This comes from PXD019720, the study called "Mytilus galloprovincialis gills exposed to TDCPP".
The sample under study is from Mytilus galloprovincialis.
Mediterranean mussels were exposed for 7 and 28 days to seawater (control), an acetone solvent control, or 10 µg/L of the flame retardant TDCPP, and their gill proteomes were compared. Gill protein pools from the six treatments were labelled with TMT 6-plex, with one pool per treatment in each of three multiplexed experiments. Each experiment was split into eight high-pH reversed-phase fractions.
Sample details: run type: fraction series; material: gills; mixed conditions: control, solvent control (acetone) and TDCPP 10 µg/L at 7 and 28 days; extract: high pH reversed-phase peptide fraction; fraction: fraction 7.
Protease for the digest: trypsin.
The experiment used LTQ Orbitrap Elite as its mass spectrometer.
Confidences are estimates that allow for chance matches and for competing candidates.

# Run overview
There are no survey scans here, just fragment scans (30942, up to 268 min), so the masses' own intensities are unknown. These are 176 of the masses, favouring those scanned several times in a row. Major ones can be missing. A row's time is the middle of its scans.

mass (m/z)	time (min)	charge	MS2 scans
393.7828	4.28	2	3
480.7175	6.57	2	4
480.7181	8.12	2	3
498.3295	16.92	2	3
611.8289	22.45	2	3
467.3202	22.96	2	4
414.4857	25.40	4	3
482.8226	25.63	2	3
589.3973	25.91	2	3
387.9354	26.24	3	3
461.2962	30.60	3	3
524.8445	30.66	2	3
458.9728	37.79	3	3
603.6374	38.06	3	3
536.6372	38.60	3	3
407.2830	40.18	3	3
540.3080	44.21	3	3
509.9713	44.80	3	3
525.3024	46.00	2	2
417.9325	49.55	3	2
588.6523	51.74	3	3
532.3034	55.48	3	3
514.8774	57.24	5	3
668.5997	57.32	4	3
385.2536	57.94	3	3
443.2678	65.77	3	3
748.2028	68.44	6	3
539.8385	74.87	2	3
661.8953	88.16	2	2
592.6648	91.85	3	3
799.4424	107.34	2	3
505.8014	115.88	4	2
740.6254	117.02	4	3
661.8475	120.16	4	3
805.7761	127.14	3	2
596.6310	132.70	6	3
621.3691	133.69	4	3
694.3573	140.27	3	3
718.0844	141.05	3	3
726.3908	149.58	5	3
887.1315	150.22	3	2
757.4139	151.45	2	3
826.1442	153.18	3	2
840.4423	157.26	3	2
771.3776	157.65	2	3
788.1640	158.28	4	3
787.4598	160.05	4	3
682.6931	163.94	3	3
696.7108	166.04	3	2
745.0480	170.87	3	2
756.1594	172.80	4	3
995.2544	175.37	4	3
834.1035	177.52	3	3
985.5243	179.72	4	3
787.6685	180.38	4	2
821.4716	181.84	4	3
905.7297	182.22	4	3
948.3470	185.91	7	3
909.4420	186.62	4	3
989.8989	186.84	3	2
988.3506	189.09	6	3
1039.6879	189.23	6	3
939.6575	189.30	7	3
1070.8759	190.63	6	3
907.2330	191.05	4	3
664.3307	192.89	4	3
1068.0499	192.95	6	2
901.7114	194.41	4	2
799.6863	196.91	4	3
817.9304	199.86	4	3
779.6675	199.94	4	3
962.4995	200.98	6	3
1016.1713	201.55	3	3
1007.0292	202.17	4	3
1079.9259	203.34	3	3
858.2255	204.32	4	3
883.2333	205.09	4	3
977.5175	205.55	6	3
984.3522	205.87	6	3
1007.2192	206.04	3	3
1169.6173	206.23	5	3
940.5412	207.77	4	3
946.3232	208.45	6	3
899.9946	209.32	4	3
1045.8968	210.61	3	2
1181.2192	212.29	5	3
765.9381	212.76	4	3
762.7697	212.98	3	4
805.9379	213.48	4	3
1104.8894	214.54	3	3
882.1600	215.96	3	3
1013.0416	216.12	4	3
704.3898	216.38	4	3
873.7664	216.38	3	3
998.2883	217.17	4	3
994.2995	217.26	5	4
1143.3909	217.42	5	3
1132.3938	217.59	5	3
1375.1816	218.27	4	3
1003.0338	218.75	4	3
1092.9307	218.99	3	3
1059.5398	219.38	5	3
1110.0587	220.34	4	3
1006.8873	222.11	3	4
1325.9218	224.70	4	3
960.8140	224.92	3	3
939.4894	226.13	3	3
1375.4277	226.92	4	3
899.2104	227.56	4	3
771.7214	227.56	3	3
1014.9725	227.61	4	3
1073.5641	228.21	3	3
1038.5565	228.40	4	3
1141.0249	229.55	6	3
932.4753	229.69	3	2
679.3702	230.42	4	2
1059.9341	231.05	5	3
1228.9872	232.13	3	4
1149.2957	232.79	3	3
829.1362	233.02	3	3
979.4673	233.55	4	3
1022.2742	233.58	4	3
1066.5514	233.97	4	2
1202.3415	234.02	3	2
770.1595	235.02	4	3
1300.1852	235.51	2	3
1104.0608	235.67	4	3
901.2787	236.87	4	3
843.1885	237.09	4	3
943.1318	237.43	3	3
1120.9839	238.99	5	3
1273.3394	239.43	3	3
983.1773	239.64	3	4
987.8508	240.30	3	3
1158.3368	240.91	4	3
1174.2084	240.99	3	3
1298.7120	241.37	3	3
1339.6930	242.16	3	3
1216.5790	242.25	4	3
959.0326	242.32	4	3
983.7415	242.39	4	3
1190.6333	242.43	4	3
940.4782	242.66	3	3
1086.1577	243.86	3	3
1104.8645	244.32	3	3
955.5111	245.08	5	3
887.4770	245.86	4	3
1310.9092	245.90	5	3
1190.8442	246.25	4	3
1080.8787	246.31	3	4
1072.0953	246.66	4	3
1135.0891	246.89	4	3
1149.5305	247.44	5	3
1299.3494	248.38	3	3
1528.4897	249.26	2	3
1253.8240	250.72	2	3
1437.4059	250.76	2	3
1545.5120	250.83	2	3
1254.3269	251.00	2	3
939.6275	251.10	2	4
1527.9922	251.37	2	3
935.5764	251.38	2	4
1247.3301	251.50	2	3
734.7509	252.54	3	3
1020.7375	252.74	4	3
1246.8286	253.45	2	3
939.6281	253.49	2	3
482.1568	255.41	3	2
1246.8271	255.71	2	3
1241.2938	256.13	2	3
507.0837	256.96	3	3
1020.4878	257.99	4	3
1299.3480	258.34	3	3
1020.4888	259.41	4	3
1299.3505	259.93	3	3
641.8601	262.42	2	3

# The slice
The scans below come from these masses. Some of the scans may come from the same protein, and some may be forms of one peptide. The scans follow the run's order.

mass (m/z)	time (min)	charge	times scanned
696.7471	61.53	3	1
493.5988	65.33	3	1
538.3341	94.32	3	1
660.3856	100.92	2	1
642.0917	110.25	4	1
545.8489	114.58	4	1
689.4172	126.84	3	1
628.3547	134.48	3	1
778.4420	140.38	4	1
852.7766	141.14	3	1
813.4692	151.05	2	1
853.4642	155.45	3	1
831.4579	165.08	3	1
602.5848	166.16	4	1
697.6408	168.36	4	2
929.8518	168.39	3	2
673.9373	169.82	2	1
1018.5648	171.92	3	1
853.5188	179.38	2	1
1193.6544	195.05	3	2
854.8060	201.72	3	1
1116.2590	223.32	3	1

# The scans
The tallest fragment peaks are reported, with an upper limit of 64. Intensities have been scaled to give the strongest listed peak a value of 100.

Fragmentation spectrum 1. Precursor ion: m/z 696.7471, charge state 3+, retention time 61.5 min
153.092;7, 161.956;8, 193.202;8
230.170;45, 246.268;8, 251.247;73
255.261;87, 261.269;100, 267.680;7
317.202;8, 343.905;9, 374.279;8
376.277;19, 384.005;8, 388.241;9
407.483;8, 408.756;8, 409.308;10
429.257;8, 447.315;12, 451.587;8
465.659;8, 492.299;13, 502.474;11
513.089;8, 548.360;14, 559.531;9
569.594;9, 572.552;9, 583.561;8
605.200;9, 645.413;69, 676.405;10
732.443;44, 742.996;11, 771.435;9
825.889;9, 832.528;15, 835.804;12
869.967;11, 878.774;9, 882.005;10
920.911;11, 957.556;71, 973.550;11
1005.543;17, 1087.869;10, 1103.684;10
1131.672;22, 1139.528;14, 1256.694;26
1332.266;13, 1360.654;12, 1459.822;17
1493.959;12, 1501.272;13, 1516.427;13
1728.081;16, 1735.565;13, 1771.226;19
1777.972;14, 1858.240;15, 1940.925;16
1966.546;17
Proposed peptide: [TMT6plex]-SASK[TMT6plex]PTTPQSPTAK[TMT6plex]
P(correct): 0.99
Runners-up: -
Source protein: La-related protein 1 (MGAL_10B072691, A0A8B6HTX5)
Fragment matches:
tag ion: 230.170
b1: 317.202
y1: 376.277
b2: 388.241
y2: 447.315
y3: 548.360
y4: 645.413
y5: 732.443
b4: 832.528
y7: 957.556
a7: 1103.684
b7: 1131.672
y10: 1256.694

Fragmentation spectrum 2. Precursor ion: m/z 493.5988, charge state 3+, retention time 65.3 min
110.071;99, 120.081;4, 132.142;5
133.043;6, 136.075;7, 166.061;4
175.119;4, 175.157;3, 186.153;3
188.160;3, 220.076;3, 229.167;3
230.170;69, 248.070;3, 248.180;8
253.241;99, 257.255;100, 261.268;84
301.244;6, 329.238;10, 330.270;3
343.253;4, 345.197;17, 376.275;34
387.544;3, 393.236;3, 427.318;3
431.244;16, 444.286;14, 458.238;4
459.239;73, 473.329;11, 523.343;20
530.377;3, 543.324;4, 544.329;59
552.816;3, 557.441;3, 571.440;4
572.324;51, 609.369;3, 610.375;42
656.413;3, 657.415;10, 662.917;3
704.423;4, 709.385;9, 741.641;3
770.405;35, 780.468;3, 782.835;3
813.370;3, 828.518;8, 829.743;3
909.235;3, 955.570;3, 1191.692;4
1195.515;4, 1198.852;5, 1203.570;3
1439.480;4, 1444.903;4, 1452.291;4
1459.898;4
Proposed peptide: [TMT6plex]-DNIHC[Carbamidomethyl]SFK[TMT6plex]
P(correct): 0.99
Runners-up: -
Source protein: Hepatocyte growth factor receptor (MGAL_10B030709, A0A8B6CZL5)
Fragment matches:
imm. H: 110.071
imm. F: 120.081
imm. C(cam): 133.043
internal-C[Carbamidomethyl]S-CO: 220.076
tag ion: 230.170
internal-C[Carbamidomethyl]S: 248.070
b1: 345.197
y1: 376.275
a2: 431.244
b2: 459.239
y2: 523.343
a3: 544.329
b3: 572.324
y3: 610.375
b4: 709.385
y4: 770.405

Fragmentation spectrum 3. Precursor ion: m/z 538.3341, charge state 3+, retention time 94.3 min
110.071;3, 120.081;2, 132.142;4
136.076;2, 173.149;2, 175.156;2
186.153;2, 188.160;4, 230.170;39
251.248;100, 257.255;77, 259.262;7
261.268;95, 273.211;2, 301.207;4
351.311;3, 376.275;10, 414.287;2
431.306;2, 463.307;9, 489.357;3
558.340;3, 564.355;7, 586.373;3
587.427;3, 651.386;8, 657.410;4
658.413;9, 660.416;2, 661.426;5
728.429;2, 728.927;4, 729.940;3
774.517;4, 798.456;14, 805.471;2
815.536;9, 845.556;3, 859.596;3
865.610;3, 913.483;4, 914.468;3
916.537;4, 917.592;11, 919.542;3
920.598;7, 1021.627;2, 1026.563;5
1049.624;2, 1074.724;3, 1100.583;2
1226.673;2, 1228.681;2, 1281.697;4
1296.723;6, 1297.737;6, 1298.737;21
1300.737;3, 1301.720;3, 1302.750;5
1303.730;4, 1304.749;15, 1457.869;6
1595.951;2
Proposed peptide: [TMT6plex]-K[TMT6plex]LDFSTSK[TMT6plex]
P(correct): 0.90
Runners-up: -
Source protein: Coatomer subunit alpha (MGAL_10B085042, A0A8B6EAM9)
Fragment matches:
imm. F: 120.081
tag ion: 230.170
y1: 376.275
y2: 463.307
y3: 564.355
b1: 587.427
y4: 651.386
y5: 798.456
b3: 815.536
y6: 913.483
y7: 1026.563

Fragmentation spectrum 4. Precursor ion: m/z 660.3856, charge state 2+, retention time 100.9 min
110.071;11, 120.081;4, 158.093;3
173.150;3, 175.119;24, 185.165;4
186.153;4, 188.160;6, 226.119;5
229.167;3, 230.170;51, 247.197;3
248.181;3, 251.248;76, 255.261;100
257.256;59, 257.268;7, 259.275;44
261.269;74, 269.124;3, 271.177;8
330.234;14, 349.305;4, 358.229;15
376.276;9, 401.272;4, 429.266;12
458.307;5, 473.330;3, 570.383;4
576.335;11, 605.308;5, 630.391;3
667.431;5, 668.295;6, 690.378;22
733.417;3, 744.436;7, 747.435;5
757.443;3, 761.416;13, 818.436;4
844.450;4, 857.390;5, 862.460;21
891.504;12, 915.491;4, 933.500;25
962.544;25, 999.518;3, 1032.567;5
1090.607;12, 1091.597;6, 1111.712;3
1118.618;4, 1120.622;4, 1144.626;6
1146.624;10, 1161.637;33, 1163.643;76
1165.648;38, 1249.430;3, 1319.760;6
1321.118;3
Proposed peptide: [TMT6plex]-QAFNATAVIR
P(correct): 0.99
Runners-up: -
Source protein: Calcium/calmodulin-dependent protein kinase I (MGAL_10B047598, A0A8B6FF29)
Fragment matches:
imm. F: 120.081
y1-NH3: 158.093
y1: 175.119
tag ion: 230.170
y2-NH3: 271.177
a1: 330.234
b1: 358.229
a2: 401.272
b2: 429.266
y4: 458.307
b3: 576.335
y6: 630.391
b4: 690.378
a5: 733.417
y7: 744.436
b5: 761.416
b6-H2O: 844.450
b6: 862.460
y8: 891.504
b7-H2O: 915.491
b7: 933.500
y9: 962.544
b8: 1032.567
parent: 1319.760

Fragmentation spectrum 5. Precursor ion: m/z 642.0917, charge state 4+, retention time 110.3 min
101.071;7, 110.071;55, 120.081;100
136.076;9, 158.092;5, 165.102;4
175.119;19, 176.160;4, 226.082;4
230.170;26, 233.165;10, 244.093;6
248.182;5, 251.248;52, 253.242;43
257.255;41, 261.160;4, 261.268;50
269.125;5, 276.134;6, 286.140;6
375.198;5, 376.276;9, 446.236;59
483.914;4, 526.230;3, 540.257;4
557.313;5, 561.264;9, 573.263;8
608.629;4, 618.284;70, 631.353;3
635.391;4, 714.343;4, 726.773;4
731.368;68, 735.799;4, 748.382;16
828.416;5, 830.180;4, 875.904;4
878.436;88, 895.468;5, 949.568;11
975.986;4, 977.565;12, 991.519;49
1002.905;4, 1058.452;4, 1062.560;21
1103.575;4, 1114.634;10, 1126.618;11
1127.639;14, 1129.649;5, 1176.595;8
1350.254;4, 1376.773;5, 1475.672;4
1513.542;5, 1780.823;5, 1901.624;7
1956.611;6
Proposed peptide: [TMT6plex]-K[TMT6plex]DTSSHFQNALFLGDAAER
P(correct): 0.99
Runners-up: -
Source protein: Coatomer subunit alpha (MGAL_10B085042, A0A8B6EAM9)
Fragment matches:
imm. Q: 101.071
imm. H: 110.071
imm. F: 120.081
y1-NH3: 158.092
y1: 175.119
tag ion: 230.170
internal-LF-CO: 233.165
internal-GDA: 244.093
internal-LF: 261.160
internal-FQ: 276.134
internal-LGD: 286.140
y3: 375.198
y4: 446.236
y5: 561.264
y6: 618.284
b7²⁺: 631.353
y7-NH3: 714.343
y7: 731.368
y8: 878.436
a5: 949.568
b5: 977.565
y9: 991.519
y10: 1062.560
b6: 1114.634
y11: 1176.595

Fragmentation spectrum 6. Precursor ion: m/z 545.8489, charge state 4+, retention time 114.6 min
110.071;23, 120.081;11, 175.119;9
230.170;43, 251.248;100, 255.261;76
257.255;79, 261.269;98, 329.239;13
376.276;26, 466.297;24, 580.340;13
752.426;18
Proposed peptide: [TMT6plex]-VHNATVILAEGLK[TMT6plex]K[TMT6plex]
P(correct): 0.90
Runners-up: -
Source protein: Glycine cleavage system P protein (MGAL_10B068987, A0A8B6EPE6)
Fragment matches:
imm. H: 110.071
tag ion: 230.170
b1: 329.239
y1: 376.276
b2: 466.297
b3: 580.340
b5: 752.426

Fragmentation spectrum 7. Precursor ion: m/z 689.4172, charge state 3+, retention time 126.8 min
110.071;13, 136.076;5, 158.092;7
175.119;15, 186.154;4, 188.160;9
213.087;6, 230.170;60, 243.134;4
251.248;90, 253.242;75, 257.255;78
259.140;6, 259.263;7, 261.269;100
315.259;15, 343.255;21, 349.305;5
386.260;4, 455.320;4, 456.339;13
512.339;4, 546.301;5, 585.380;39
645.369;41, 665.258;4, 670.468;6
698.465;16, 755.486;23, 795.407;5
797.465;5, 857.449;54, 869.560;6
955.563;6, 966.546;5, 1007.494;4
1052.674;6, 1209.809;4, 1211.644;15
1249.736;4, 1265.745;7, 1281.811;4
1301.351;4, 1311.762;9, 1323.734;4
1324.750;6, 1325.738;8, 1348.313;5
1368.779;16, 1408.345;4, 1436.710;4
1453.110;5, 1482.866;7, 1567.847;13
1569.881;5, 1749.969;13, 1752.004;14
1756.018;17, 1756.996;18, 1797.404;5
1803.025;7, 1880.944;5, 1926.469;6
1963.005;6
Proposed peptide: [TMT6plex]-LLELGPK[TMT6plex]PDVAAQTR
P(correct): 0.99
Runners-up: -
Source protein: Coatomer subunit alpha (MGAL_10B085042, A0A8B6EAM9)
Fragment matches:
y1-NH3: 158.092
y1: 175.119
tag ion: 230.170
y2-NH3: 259.140
a1: 315.259
b1: 343.255
b2: 456.339
internal-GPK[TMT6plex]: 512.339
y5: 546.301
b3: 585.380
y6: 645.369
a4: 670.468
b4: 698.465
b5: 755.486
y8: 857.449
b7: 1209.809
y10: 1311.762
y11: 1368.779

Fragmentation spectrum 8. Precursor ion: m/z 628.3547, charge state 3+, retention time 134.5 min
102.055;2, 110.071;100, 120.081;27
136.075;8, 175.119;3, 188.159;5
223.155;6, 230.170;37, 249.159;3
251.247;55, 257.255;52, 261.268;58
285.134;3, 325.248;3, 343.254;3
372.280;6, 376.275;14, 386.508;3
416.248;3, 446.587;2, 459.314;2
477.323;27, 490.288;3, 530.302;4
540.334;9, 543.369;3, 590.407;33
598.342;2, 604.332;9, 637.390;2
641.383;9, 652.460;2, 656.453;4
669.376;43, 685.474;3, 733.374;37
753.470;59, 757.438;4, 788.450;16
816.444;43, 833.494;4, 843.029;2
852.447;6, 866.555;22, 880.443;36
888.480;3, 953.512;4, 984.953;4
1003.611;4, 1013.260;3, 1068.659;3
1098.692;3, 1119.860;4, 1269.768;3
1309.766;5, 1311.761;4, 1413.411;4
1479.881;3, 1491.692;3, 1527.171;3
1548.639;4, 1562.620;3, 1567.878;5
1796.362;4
Proposed peptide: [TMT6plex]-M[Oxidation]INEFHIYLTK[TMT6plex]
P(correct): 0.99
Runners-up: -
Source protein: Aspartate aminotransferase (MGAL_10B071831, A0A8B6G9A0)
Fragment matches:
imm. E: 102.055
imm. H: 110.071
imm. F: 120.081
imm. Y: 136.075
tag ion: 230.170
internal-FH: 285.134
y1: 376.275
y2-H2O: 459.314
y2: 477.323
b2: 490.288
b3-CH4SO: 540.334
y3: 590.407
b3: 604.332
b4-CH4SO: 669.376
b4: 733.374
y4: 753.470
b5-CH4SO: 816.444
a5: 852.447
y5: 866.555
b5: 880.443
y6: 1003.611

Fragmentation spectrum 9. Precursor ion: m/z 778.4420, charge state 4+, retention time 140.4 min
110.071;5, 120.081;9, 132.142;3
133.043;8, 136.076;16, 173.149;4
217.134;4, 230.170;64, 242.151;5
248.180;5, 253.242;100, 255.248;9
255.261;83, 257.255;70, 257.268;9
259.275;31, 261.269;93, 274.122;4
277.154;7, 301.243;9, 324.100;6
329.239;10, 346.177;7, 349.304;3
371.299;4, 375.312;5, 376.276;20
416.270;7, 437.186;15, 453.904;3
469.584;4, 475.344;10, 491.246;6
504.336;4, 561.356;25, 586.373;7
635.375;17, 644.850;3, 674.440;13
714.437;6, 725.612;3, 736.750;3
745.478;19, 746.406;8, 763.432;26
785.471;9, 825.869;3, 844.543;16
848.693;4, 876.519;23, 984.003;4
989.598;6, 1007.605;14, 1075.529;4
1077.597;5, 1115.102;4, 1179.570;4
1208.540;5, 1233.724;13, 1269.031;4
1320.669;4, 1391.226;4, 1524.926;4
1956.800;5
Proposed peptide: [TMT6plex]-VSLGAGAYRDDQGK[TMT6plex]PFILQC[Carbamidomethyl]VK[TMT6plex] isolated at M+1
P(correct): 0.99
Runners-up: -
Source protein: Aspartate aminotransferase (MGAL_10B071831, A0A8B6G9A0)
Fragment matches:
imm. F: 120.081
imm. C(cam): 133.043
imm. Y: 136.076
tag ion: 230.170
internal-LGA: 242.151
a1: 301.243
b1: 329.239
y1: 376.276
b2: 416.270
y2: 475.344
b4: 586.373
y3: 635.375
b6: 714.437
y4-NH3: 746.406
y4: 763.432
b7: 785.471
y5: 876.519
y6: 989.598
y8: 1233.724

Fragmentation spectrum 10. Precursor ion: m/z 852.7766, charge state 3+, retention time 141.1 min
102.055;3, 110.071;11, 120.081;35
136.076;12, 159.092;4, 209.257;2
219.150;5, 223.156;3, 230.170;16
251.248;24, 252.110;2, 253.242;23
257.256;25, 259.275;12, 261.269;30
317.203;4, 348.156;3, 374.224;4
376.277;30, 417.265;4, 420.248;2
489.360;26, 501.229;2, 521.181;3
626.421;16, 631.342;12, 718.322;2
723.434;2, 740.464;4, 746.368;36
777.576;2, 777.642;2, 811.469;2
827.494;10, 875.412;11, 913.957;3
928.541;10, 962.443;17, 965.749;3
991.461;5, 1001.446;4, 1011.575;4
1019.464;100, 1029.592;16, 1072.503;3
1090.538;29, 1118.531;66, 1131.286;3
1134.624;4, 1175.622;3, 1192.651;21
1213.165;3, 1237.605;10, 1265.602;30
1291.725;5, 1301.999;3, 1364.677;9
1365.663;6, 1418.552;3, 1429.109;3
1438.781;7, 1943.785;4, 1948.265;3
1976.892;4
Proposed peptide: [TMT6plex]-SGAWDESGVFVYTTSNHIK[TMT6plex]
P(correct): 0.99
Runners-up: -
Source protein: Coatomer subunit alpha (MGAL_10B085042, A0A8B6EAM9)
Fragment matches:
imm. E: 102.055
imm. H: 110.071
imm. F: 120.081
imm. Y: 136.076
imm. W: 159.092
tag ion: 230.170
internal-NH: 252.110
b1: 317.203
b2: 374.224
y1: 376.277
a3: 417.265
y2: 489.360
y3: 626.421
b4: 631.342
y4-NH3: 723.434
y4: 740.464
b5: 746.368
y5: 827.494
b6: 875.412
y6: 928.541
b7: 962.443
b8-H2O: 1001.446
y7-H2O: 1011.575
b8: 1019.464
y7: 1029.592
a9: 1090.538
b9: 1118.531
y8-NH3: 1175.622
y8: 1192.651
a10: 1237.605
b10: 1265.602
y9: 1291.725
b11: 1364.677
y10: 1438.781

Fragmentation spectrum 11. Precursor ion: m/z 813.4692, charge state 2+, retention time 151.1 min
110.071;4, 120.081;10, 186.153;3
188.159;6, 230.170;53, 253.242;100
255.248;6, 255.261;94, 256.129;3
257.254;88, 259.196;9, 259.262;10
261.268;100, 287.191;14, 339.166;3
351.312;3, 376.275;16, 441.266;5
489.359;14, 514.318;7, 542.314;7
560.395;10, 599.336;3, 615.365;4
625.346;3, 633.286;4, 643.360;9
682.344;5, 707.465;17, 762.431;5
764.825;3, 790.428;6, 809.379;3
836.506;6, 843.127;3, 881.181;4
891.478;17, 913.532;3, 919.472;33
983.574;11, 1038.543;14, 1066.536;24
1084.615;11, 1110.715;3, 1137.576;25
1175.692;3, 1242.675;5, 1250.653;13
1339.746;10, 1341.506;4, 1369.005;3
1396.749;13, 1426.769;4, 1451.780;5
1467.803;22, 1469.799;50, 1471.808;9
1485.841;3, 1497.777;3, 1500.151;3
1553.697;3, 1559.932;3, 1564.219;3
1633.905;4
Proposed peptide: [TMT6plex]-GPGTTFEFALK[TMT6plex]
P(correct): 0.99
Runners-up: -
Source protein: Protein DJ-1 (MGAL_10B078820, A0A8B6HEF8)
Fragment matches:
imm. F: 120.081
tag ion: 230.170
internal-PGT: 256.129
a1: 259.196
b1: 287.191
y1: 376.275
b3: 441.266
y2: 489.359
a4: 514.318
b4: 542.314
y3: 560.395
a5: 615.365
b5-H2O: 625.346
internal-PGTTFE: 633.286
b5: 643.360
y4: 707.465
a6: 762.431
b6: 790.428
y5: 836.506
a7: 891.478
b7: 919.472
y6: 983.574
a8: 1038.543
b8: 1066.536
y7: 1084.615
b9: 1137.576
b10: 1250.653
y10: 1339.746

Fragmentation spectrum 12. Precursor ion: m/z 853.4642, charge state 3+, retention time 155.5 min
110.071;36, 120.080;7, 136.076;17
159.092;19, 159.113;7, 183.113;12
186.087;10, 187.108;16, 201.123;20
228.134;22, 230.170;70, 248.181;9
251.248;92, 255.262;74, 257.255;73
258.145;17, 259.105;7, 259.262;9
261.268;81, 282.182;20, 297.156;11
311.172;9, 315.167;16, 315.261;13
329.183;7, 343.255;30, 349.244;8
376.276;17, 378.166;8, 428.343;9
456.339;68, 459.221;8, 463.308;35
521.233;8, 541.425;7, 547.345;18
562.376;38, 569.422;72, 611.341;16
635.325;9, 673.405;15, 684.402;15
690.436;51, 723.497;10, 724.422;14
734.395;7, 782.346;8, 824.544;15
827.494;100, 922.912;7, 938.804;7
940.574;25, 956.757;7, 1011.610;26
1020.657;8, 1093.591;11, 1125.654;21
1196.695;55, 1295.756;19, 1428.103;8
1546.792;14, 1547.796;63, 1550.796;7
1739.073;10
Proposed peptide: ISVAGVTSGNVDYVANAIHQVSK[TMT6plex]
P(correct): 0.99
Runners-up: -
Source protein: Aspartate aminotransferase (MGAL_10B071831, A0A8B6G9A0)
Fragment matches:
imm. H: 110.071
imm. Y: 136.076
b2-H2O: 183.113
b2: 201.123
internal-VAG: 228.134
tag ion: 230.170
internal-SVA: 258.145
internal-SGN: 259.105
b3-H2O: 282.182
internal-QVS-H2O: 297.156
internal-QVS: 315.167
internal-AGVT: 329.183
y1: 376.276
internal-VDY: 378.166
y2: 463.308
y3: 562.376
y4-NH3: 673.405
y4: 690.436
y5: 827.494
y6: 940.574
y7: 1011.610
y8: 1125.654
y9: 1196.695
y10: 1295.756

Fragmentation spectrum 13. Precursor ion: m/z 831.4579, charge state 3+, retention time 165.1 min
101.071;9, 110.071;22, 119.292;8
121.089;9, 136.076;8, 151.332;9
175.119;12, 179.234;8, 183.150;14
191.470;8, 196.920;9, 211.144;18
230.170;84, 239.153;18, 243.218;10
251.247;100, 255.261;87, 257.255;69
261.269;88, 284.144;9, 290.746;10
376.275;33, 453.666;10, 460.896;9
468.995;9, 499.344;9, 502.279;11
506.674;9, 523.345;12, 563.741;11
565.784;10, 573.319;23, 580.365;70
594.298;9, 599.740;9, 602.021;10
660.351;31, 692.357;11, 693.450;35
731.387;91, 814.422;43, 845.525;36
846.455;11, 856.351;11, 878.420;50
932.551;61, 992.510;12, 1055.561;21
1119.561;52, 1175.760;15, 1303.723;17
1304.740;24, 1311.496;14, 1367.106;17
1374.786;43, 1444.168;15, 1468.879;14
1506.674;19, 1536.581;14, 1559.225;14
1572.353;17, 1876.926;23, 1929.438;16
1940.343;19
Proposed peptide: [TMT6plex]-AGGSASAM[Oxidation]LQPLLDNQIGFK[TMT6plex]
P(correct): 0.99
Runners-up: -
Source protein: Proteasome subunit beta (MGAL_10B001090, A0A8B6C1U6)
Fragment matches:
imm. Q: 101.071
tag ion: 230.170
y1: 376.275
b4: 502.279
y2: 523.345
b5: 573.319
y3: 580.365
b6: 660.351
y4: 693.450
b7: 731.387
b8-CH4SO: 814.422
b8: 878.420
b10-CH4SO: 1055.561
b10: 1119.561

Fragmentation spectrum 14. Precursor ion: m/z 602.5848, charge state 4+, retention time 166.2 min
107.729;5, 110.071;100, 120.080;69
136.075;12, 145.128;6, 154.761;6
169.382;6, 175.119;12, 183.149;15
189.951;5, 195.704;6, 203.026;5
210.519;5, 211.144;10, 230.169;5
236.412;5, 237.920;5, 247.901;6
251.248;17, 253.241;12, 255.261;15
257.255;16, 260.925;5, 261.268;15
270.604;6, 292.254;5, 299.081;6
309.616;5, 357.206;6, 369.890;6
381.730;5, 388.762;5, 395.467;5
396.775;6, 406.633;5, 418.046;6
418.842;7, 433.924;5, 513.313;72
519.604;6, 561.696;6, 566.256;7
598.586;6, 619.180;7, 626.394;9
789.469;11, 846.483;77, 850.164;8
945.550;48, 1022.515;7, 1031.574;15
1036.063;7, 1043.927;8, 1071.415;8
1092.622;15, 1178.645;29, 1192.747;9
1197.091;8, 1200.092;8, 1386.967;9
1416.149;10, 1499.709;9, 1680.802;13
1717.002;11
Proposed peptide: [TMT6plex]-K[TMT6plex]DDDVFHFVGYLPIAGR
P(correct): 0.99
Runners-up: -
Source protein: Ubiquitin carboxyl-terminal hydrolase (MGAL_10B093906, A0A8B6C5W8)
Fragment matches:
imm. H: 110.071
imm. F: 120.080
imm. Y: 136.075
y1: 175.119
internal-LP-CO: 183.149
internal-LP: 211.144
tag ion: 230.169
y5: 513.313
y6: 626.394
y8: 846.483
y9: 945.550
b5: 1031.574
y10: 1092.622
b6: 1178.645

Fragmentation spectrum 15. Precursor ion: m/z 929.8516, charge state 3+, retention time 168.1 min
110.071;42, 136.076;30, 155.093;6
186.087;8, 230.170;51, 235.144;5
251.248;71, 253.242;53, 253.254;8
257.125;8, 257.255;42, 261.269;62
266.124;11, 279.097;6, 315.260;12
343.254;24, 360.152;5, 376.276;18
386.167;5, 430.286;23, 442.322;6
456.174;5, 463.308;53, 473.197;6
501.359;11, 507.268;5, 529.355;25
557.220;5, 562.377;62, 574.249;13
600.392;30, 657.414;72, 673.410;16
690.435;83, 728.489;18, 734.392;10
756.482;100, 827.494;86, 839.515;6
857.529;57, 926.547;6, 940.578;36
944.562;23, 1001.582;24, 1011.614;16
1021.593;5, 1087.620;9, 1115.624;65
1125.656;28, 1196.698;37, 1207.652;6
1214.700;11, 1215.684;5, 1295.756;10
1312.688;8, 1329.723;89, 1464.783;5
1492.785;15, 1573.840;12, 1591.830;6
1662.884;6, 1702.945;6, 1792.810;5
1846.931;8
Relative to scan 12, this peptide measures about 229.16 Da heavier. Recurring here: scan 12's y3, y4, y5, y6, y7, y8, y9 and y10. Shifted by that mass: that scan's b2 to 430.286.
Proposed peptide: [TMT6plex]-ISVAGVTSGNVDYVANAIHQVSK[TMT6plex]
P(correct): 0.99
Runners-up: -
Source protein: Aspartate aminotransferase (MGAL_10B071831, A0A8B6G9A0)
Fragment matches:
imm. H: 110.071
imm. Y: 136.076
internal-AN: 186.087
tag ion: 230.170
internal-ANA: 257.125
internal-HQ: 266.124
internal-DY: 279.097
a1: 315.260
b1: 343.254
internal-TSGN: 360.152
y1: 376.276
internal-GNVD: 386.167
b2: 430.286
y2: 463.308
a3: 501.359
b3: 529.355
y3: 562.377
b4: 600.392
b5: 657.414
y4-NH3: 673.410
y4: 690.435
a6: 728.489
b6: 756.482
y5: 827.494
b7-H2O: 839.515
b7: 857.529
b8-H2O: 926.547
y6: 940.578
b8: 944.562
b9: 1001.582
y7: 1011.614
b10: 1115.624
y8: 1125.656
y9: 1196.698
b11: 1214.700
y10: 1295.756
b12-NH3: 1312.688
b12: 1329.723
a13: 1464.783
b13: 1492.785
b15: 1662.884

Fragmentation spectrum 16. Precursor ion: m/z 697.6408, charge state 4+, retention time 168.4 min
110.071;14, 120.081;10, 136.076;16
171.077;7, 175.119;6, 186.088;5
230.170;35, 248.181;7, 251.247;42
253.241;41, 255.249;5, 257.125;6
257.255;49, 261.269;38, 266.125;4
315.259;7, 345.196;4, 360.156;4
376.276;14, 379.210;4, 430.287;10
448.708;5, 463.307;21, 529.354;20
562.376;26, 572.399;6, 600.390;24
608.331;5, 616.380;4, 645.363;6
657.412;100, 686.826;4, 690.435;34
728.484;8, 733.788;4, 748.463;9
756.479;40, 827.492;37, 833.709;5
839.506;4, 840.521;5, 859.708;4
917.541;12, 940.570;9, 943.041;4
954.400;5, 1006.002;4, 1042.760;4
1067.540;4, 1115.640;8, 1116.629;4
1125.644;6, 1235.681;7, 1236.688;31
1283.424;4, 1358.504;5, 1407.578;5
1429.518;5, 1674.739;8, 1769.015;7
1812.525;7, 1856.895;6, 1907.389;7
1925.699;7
Same neutral mass as scan 15, at another charge and at about the same time. Shared peaks include scan 15's b5, b6, y1, y2, y3, y4, y5 and y6.
Proposed peptide: [TMT6plex]-ISVAGVTSGNVDYVANAIHQVSK[TMT6plex]
P(correct): 0.99
Runners-up: -
Source protein: Aspartate aminotransferase (MGAL_10B071831, A0A8B6G9A0)
Fragment matches:
imm. H: 110.071
imm. Y: 136.076
internal-AN: 186.088
tag ion: 230.170
internal-ANA: 257.125
internal-HQ: 266.125
a1: 315.259
y1: 376.276
internal-IHQ: 379.210
b2: 430.287
y2: 463.307
b3: 529.354
y3: 562.376
a4: 572.399
b4: 600.390
b5: 657.412
y4: 690.435
a6: 728.484
b6: 756.479
y5: 827.492
y6: 940.570

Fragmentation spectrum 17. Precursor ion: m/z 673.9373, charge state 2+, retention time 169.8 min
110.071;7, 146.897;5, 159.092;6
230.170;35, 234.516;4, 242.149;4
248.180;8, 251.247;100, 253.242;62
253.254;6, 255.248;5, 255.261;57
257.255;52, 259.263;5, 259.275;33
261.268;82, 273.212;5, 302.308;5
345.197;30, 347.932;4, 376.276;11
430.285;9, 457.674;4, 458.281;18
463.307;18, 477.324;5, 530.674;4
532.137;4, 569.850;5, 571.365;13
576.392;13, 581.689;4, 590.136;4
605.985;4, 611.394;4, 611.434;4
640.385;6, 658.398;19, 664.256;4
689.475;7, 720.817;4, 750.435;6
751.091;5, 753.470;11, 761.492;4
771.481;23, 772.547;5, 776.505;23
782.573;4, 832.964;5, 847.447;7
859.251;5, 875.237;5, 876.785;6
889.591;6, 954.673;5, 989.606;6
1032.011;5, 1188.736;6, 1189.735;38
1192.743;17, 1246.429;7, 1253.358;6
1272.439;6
Proposed peptide: [TMT6plex]-DLISLISK[TMT6plex]
P(correct): 0.90
Runners-up: [TMT6plex]-DIISLLSK[TMT6plex] (0.05)
The sequence fits with Ile and with Leu.
Source protein: Hexosyltransferase (MGAL_10B009280, A0A8B6C5Z2)
Fragment matches for the leading candidate:
tag ion: 230.170
b1: 345.197
y1: 376.276
a2: 430.285
b2: 458.281
y2: 463.307
b3: 571.365
y3: 576.392
b4-H2O: 640.385
b4: 658.398
y4: 689.475
b5-H2O: 753.470
b5: 771.481
y5: 776.505
y6: 889.591

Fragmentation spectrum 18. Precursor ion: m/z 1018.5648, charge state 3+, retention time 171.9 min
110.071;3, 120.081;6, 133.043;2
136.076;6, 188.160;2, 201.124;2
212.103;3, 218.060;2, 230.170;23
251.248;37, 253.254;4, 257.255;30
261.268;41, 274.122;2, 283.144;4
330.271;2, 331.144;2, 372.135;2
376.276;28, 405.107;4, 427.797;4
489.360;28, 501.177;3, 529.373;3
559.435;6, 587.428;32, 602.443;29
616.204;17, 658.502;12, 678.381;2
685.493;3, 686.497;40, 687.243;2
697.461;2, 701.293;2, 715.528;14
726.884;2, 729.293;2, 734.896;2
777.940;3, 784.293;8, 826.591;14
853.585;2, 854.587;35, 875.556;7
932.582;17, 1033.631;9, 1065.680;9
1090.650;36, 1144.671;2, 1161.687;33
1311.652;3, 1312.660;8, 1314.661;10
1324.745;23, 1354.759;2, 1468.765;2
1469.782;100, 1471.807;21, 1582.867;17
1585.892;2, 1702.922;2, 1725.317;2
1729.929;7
Proposed peptide: [TMT6plex]-K[TMT6plex]VPAPNC[Carbamidomethyl]EDIFYAGTGC[Carbamidomethyl]LLLK[TMT6plex]
P(correct): 0.99
Runners-up: -
Source protein: Coatomer subunit alpha (MGAL_10B085042, A0A8B6EAM9)
Fragment matches:
imm. F: 120.081
imm. C(cam): 133.043
imm. Y: 136.076
internal-PN: 212.103
internal-GC[Carbamidomethyl]: 218.060
tag ion: 230.170
internal-C[Carbamidomethyl]L: 274.122
internal-GC[Carbamidomethyl]L: 331.144
internal-PNC[Carbamidomethyl]: 372.135
y1: 376.276
internal-C[Carbamidomethyl]ED: 405.107
b4²⁺: 427.797
y2: 489.360
internal-PNC[Carbamidomethyl]E: 501.177
a1: 559.435
b1: 587.428
y3: 602.443
internal-PNC[Carbamidomethyl]ED: 616.204
a2: 658.502
b2: 686.497
y4: 715.528
b9-NH3²⁺: 726.884
internal-PNC[Carbamidomethyl]EDI: 729.293
a4: 826.591
b4: 854.587
y5: 875.556
y6: 932.582
y7: 1033.631
b6: 1065.680
y8: 1090.650
y9-NH3: 1144.671
y9: 1161.687
y10: 1324.745
b8: 1354.759
b9: 1469.782
y11: 1471.807
b10: 1582.867
b11: 1729.929

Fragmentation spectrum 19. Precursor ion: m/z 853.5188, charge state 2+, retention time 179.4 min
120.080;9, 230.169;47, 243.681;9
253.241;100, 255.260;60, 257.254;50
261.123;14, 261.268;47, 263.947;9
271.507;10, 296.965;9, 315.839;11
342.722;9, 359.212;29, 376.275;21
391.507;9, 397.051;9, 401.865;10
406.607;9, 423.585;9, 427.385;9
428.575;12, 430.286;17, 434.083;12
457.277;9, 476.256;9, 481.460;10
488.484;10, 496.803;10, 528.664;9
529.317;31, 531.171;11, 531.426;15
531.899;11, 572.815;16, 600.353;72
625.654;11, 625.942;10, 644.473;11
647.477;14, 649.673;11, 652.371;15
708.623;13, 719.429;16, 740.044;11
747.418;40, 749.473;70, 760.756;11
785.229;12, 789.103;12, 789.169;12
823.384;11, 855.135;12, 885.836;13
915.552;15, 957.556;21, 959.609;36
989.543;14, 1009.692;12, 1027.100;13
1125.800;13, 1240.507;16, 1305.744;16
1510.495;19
Proposed peptide: [TMT6plex]-EVAAFPLPYLK[TMT6plex]
P(correct): 0.98
Runners-up: -
Source protein: Glycine cleavage system P protein (MGAL_10B068987, A0A8B6EPE6)
Fragment matches:
imm. F: 120.080
tag ion: 230.169
b1: 359.212
y1: 376.275
a2: 430.286
b3: 529.317
b4: 600.353
a5: 719.429
b5: 747.418
y4: 749.473
b7: 957.556
y6: 959.609

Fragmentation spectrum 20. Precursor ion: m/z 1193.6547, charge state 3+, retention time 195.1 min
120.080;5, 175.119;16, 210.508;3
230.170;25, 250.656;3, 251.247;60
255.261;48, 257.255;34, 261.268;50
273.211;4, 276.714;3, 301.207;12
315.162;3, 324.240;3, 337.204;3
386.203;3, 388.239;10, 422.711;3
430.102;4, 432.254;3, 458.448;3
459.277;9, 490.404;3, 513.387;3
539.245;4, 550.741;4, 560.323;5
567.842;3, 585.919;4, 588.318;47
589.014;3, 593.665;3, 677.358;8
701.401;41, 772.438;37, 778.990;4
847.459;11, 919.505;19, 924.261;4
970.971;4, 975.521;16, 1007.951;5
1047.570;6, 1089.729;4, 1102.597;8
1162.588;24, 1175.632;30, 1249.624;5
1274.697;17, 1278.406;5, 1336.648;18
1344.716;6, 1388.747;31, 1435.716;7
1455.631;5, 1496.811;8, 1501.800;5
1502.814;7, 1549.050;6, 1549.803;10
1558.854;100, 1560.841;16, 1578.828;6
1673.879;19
Proposed peptide: [TMT6plex]-ASAELAFGADSSVIK[TMT6plex]DGLNVTVQGISGTGSLR
P(correct): 0.99
Runners-up: -
Source protein: Aspartate aminotransferase (MGAL_10B071831, A0A8B6G9A0)
Fragment matches:
imm. F: 120.080
y1: 175.119
tag ion: 230.170
a1: 273.211
b1: 301.207
internal-TVQG: 386.203
b2: 388.239
y4: 432.254
b3: 459.277
a4: 560.323
b4: 588.318
y7: 677.358
b5: 701.401
b6: 772.438
y9: 847.459
b7: 919.505
y10: 975.521
b9: 1047.570
b10: 1162.588
y12: 1175.632
b11: 1249.624
y13: 1274.697
b12: 1336.648
y14: 1388.747
b13: 1435.716
y16: 1558.854
y29²⁺: 1560.841
y17: 1673.879

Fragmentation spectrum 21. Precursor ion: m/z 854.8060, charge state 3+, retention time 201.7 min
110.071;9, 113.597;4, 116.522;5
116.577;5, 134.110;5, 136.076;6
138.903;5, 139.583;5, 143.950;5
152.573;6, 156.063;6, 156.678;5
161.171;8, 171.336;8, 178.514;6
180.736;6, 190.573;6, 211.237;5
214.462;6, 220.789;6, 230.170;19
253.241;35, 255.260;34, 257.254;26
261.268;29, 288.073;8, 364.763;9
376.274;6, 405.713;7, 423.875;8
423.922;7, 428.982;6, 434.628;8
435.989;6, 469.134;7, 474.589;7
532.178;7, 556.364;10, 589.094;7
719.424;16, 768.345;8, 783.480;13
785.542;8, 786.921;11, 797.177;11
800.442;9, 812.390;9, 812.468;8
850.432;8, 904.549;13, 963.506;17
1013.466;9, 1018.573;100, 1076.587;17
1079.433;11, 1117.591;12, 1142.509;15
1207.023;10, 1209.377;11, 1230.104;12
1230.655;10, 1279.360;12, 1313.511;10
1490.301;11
Proposed peptide: [TMT6plex]-VQVYLADPQGSVLYNYFK[TMT6plex]
P(correct): 0.90
Runners-up: -
Source protein: Cysteine synthase 1 (MGAL_10B017601, A0A8B6CM37)
Fragment matches:
imm. Y: 136.076
tag ion: 230.170
y1: 376.274
b3: 556.364
b4: 719.424
y4: 800.442
y5: 963.506
b7: 1018.573
y6: 1076.587
y17²⁺: 1117.591

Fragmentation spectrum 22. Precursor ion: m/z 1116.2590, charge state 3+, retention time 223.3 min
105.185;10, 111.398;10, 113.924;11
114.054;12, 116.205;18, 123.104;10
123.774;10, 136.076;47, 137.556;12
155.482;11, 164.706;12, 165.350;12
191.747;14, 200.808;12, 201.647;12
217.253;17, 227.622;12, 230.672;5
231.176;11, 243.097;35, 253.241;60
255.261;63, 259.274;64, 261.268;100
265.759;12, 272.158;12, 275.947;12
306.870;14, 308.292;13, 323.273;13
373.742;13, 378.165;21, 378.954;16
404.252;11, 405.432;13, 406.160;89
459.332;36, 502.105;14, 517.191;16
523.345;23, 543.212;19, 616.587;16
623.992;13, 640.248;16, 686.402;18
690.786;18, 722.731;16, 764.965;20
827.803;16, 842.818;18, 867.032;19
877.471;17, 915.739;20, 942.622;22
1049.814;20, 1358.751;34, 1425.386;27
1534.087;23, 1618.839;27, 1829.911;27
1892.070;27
Proposed peptide: [Acetyl]-AEYLASIFGTEK[TMT6plex]DK[TMT6plex]VNC[Carbamidomethyl]SFYFK[TMT6plex]
P(correct): 0.60
Runners-up: anything else (0.40)
Source protein: Splicing factor U2AF 35 kDa subunit (MGAL_10B018936, A0A8B6ECS1), if the peptide is right
Fragment matches:
b1: 114.054
imm. Y: 136.076
b2: 243.097
a3: 378.165
b3: 406.160
y2: 523.345
y3: 686.402

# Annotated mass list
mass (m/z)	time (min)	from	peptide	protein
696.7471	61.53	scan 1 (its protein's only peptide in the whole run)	[TMT6plex]-SASK[TMT6plex]PTTPQSPTAK[TMT6plex]	La-related protein 1 (A0A8B6HTX5) (rests on one peptide)
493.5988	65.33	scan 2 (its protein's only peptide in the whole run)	[TMT6plex]-DNIHC[Carbamidomethyl]SFK[TMT6plex]	Hepatocyte growth factor receptor (A0A8B6CZL5) (rests on one peptide)
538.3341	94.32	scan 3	[TMT6plex]-K[TMT6plex]LDFSTSK[TMT6plex]	Coatomer subunit alpha (A0A8B6EAM9)
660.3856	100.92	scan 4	[TMT6plex]-QAFNATAVIR	Calcium/calmodulin-dependent protein kinase I (A0A8B6FF29)
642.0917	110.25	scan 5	[TMT6plex]-K[TMT6plex]DTSSHFQNALFLGDAAER	Coatomer subunit alpha (A0A8B6EAM9)
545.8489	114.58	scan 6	[TMT6plex]-VHNATVILAEGLK[TMT6plex]K[TMT6plex]	Glycine cleavage system P protein (A0A8B6EPE6)
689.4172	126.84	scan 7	[TMT6plex]-LLELGPK[TMT6plex]PDVAAQTR	Coatomer subunit alpha (A0A8B6EAM9)
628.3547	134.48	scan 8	[TMT6plex]-M[Oxidation]INEFHIYLTK[TMT6plex]	Aspartate aminotransferase (A0A8B6G9A0)
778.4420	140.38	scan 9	[TMT6plex]-VSLGAGAYRDDQGK[TMT6plex]PFILQC[Carbamidomethyl]VK[TMT6plex] isolated at M+1	Aspartate aminotransferase (A0A8B6G9A0)
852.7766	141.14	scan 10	[TMT6plex]-SGAWDESGVFVYTTSNHIK[TMT6plex]	Coatomer subunit alpha (A0A8B6EAM9)
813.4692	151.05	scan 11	[TMT6plex]-GPGTTFEFALK[TMT6plex]	Protein DJ-1 (A0A8B6HEF8)
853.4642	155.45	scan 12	ISVAGVTSGNVDYVANAIHQVSK[TMT6plex]	Aspartate aminotransferase (A0A8B6G9A0)
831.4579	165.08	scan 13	[TMT6plex]-AGGSASAM[Oxidation]LQPLLDNQIGFK[TMT6plex]	Proteasome subunit beta (A0A8B6C1U6)
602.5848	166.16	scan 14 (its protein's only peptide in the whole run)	[TMT6plex]-K[TMT6plex]DDDVFHFVGYLPIAGR	Ubiquitin carboxyl-terminal hydrolase (A0A8B6C5W8) (rests on one peptide)
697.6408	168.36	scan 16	[TMT6plex]-ISVAGVTSGNVDYVANAIHQVSK[TMT6plex]	Aspartate aminotransferase (A0A8B6G9A0)
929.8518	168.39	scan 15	[TMT6plex]-ISVAGVTSGNVDYVANAIHQVSK[TMT6plex]	Aspartate aminotransferase (A0A8B6G9A0)
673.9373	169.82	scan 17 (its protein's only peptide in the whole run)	[TMT6plex]-DLISLISK[TMT6plex]	Hexosyltransferase (A0A8B6C5Z2) (rests on one peptide)
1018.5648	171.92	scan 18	[TMT6plex]-K[TMT6plex]VPAPNC[Carbamidomethyl]EDIFYAGTGC[Carbamidomethyl]LLLK[TMT6plex]	Coatomer subunit alpha (A0A8B6EAM9)
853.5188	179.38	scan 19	[TMT6plex]-EVAAFPLPYLK[TMT6plex]	Glycine cleavage system P protein (A0A8B6EPE6)
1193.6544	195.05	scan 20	[TMT6plex]-ASAELAFGADSSVIK[TMT6plex]DGLNVTVQGISGTGSLR	Aspartate aminotransferase (A0A8B6G9A0)
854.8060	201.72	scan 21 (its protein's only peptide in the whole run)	[TMT6plex]-VQVYLADPQGSVLYNYFK[TMT6plex]	Cysteine synthase 1 (A0A8B6CM37) (rests on one peptide)
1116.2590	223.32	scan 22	[Acetyl]-AEYLASIFGTEK[TMT6plex]DK[TMT6plex]VNC[Carbamidomethyl]SFYFK[TMT6plex] (uncertain)	Splicing factor U2AF 35 kDa subunit (A0A8B6ECS1), if the peptide is right

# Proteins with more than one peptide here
- Scans 3, 5, 7, 10 and 18: 5 peptides of Coatomer subunit alpha (MGAL_10B085042, A0A8B6EAM9). These scans cover residues 345-352, 449-469, 534-552, 729-747 and 1129-1143 of its 1225 residues.
- Scans 6 and 19: 2 peptides of Glycine cleavage system P protein (MGAL_10B068987, A0A8B6EPE6). These scans cover residues 21-34 and 580-590 of its 637 residues.
- Scans 8, 9, 12, 15, 16 and 20: 4 peptides of Aspartate aminotransferase (MGAL_10B071831, A0A8B6G9A0). These scans cover residues 58-79, 106-137, 392-402 and 406-428 of its 428 residues.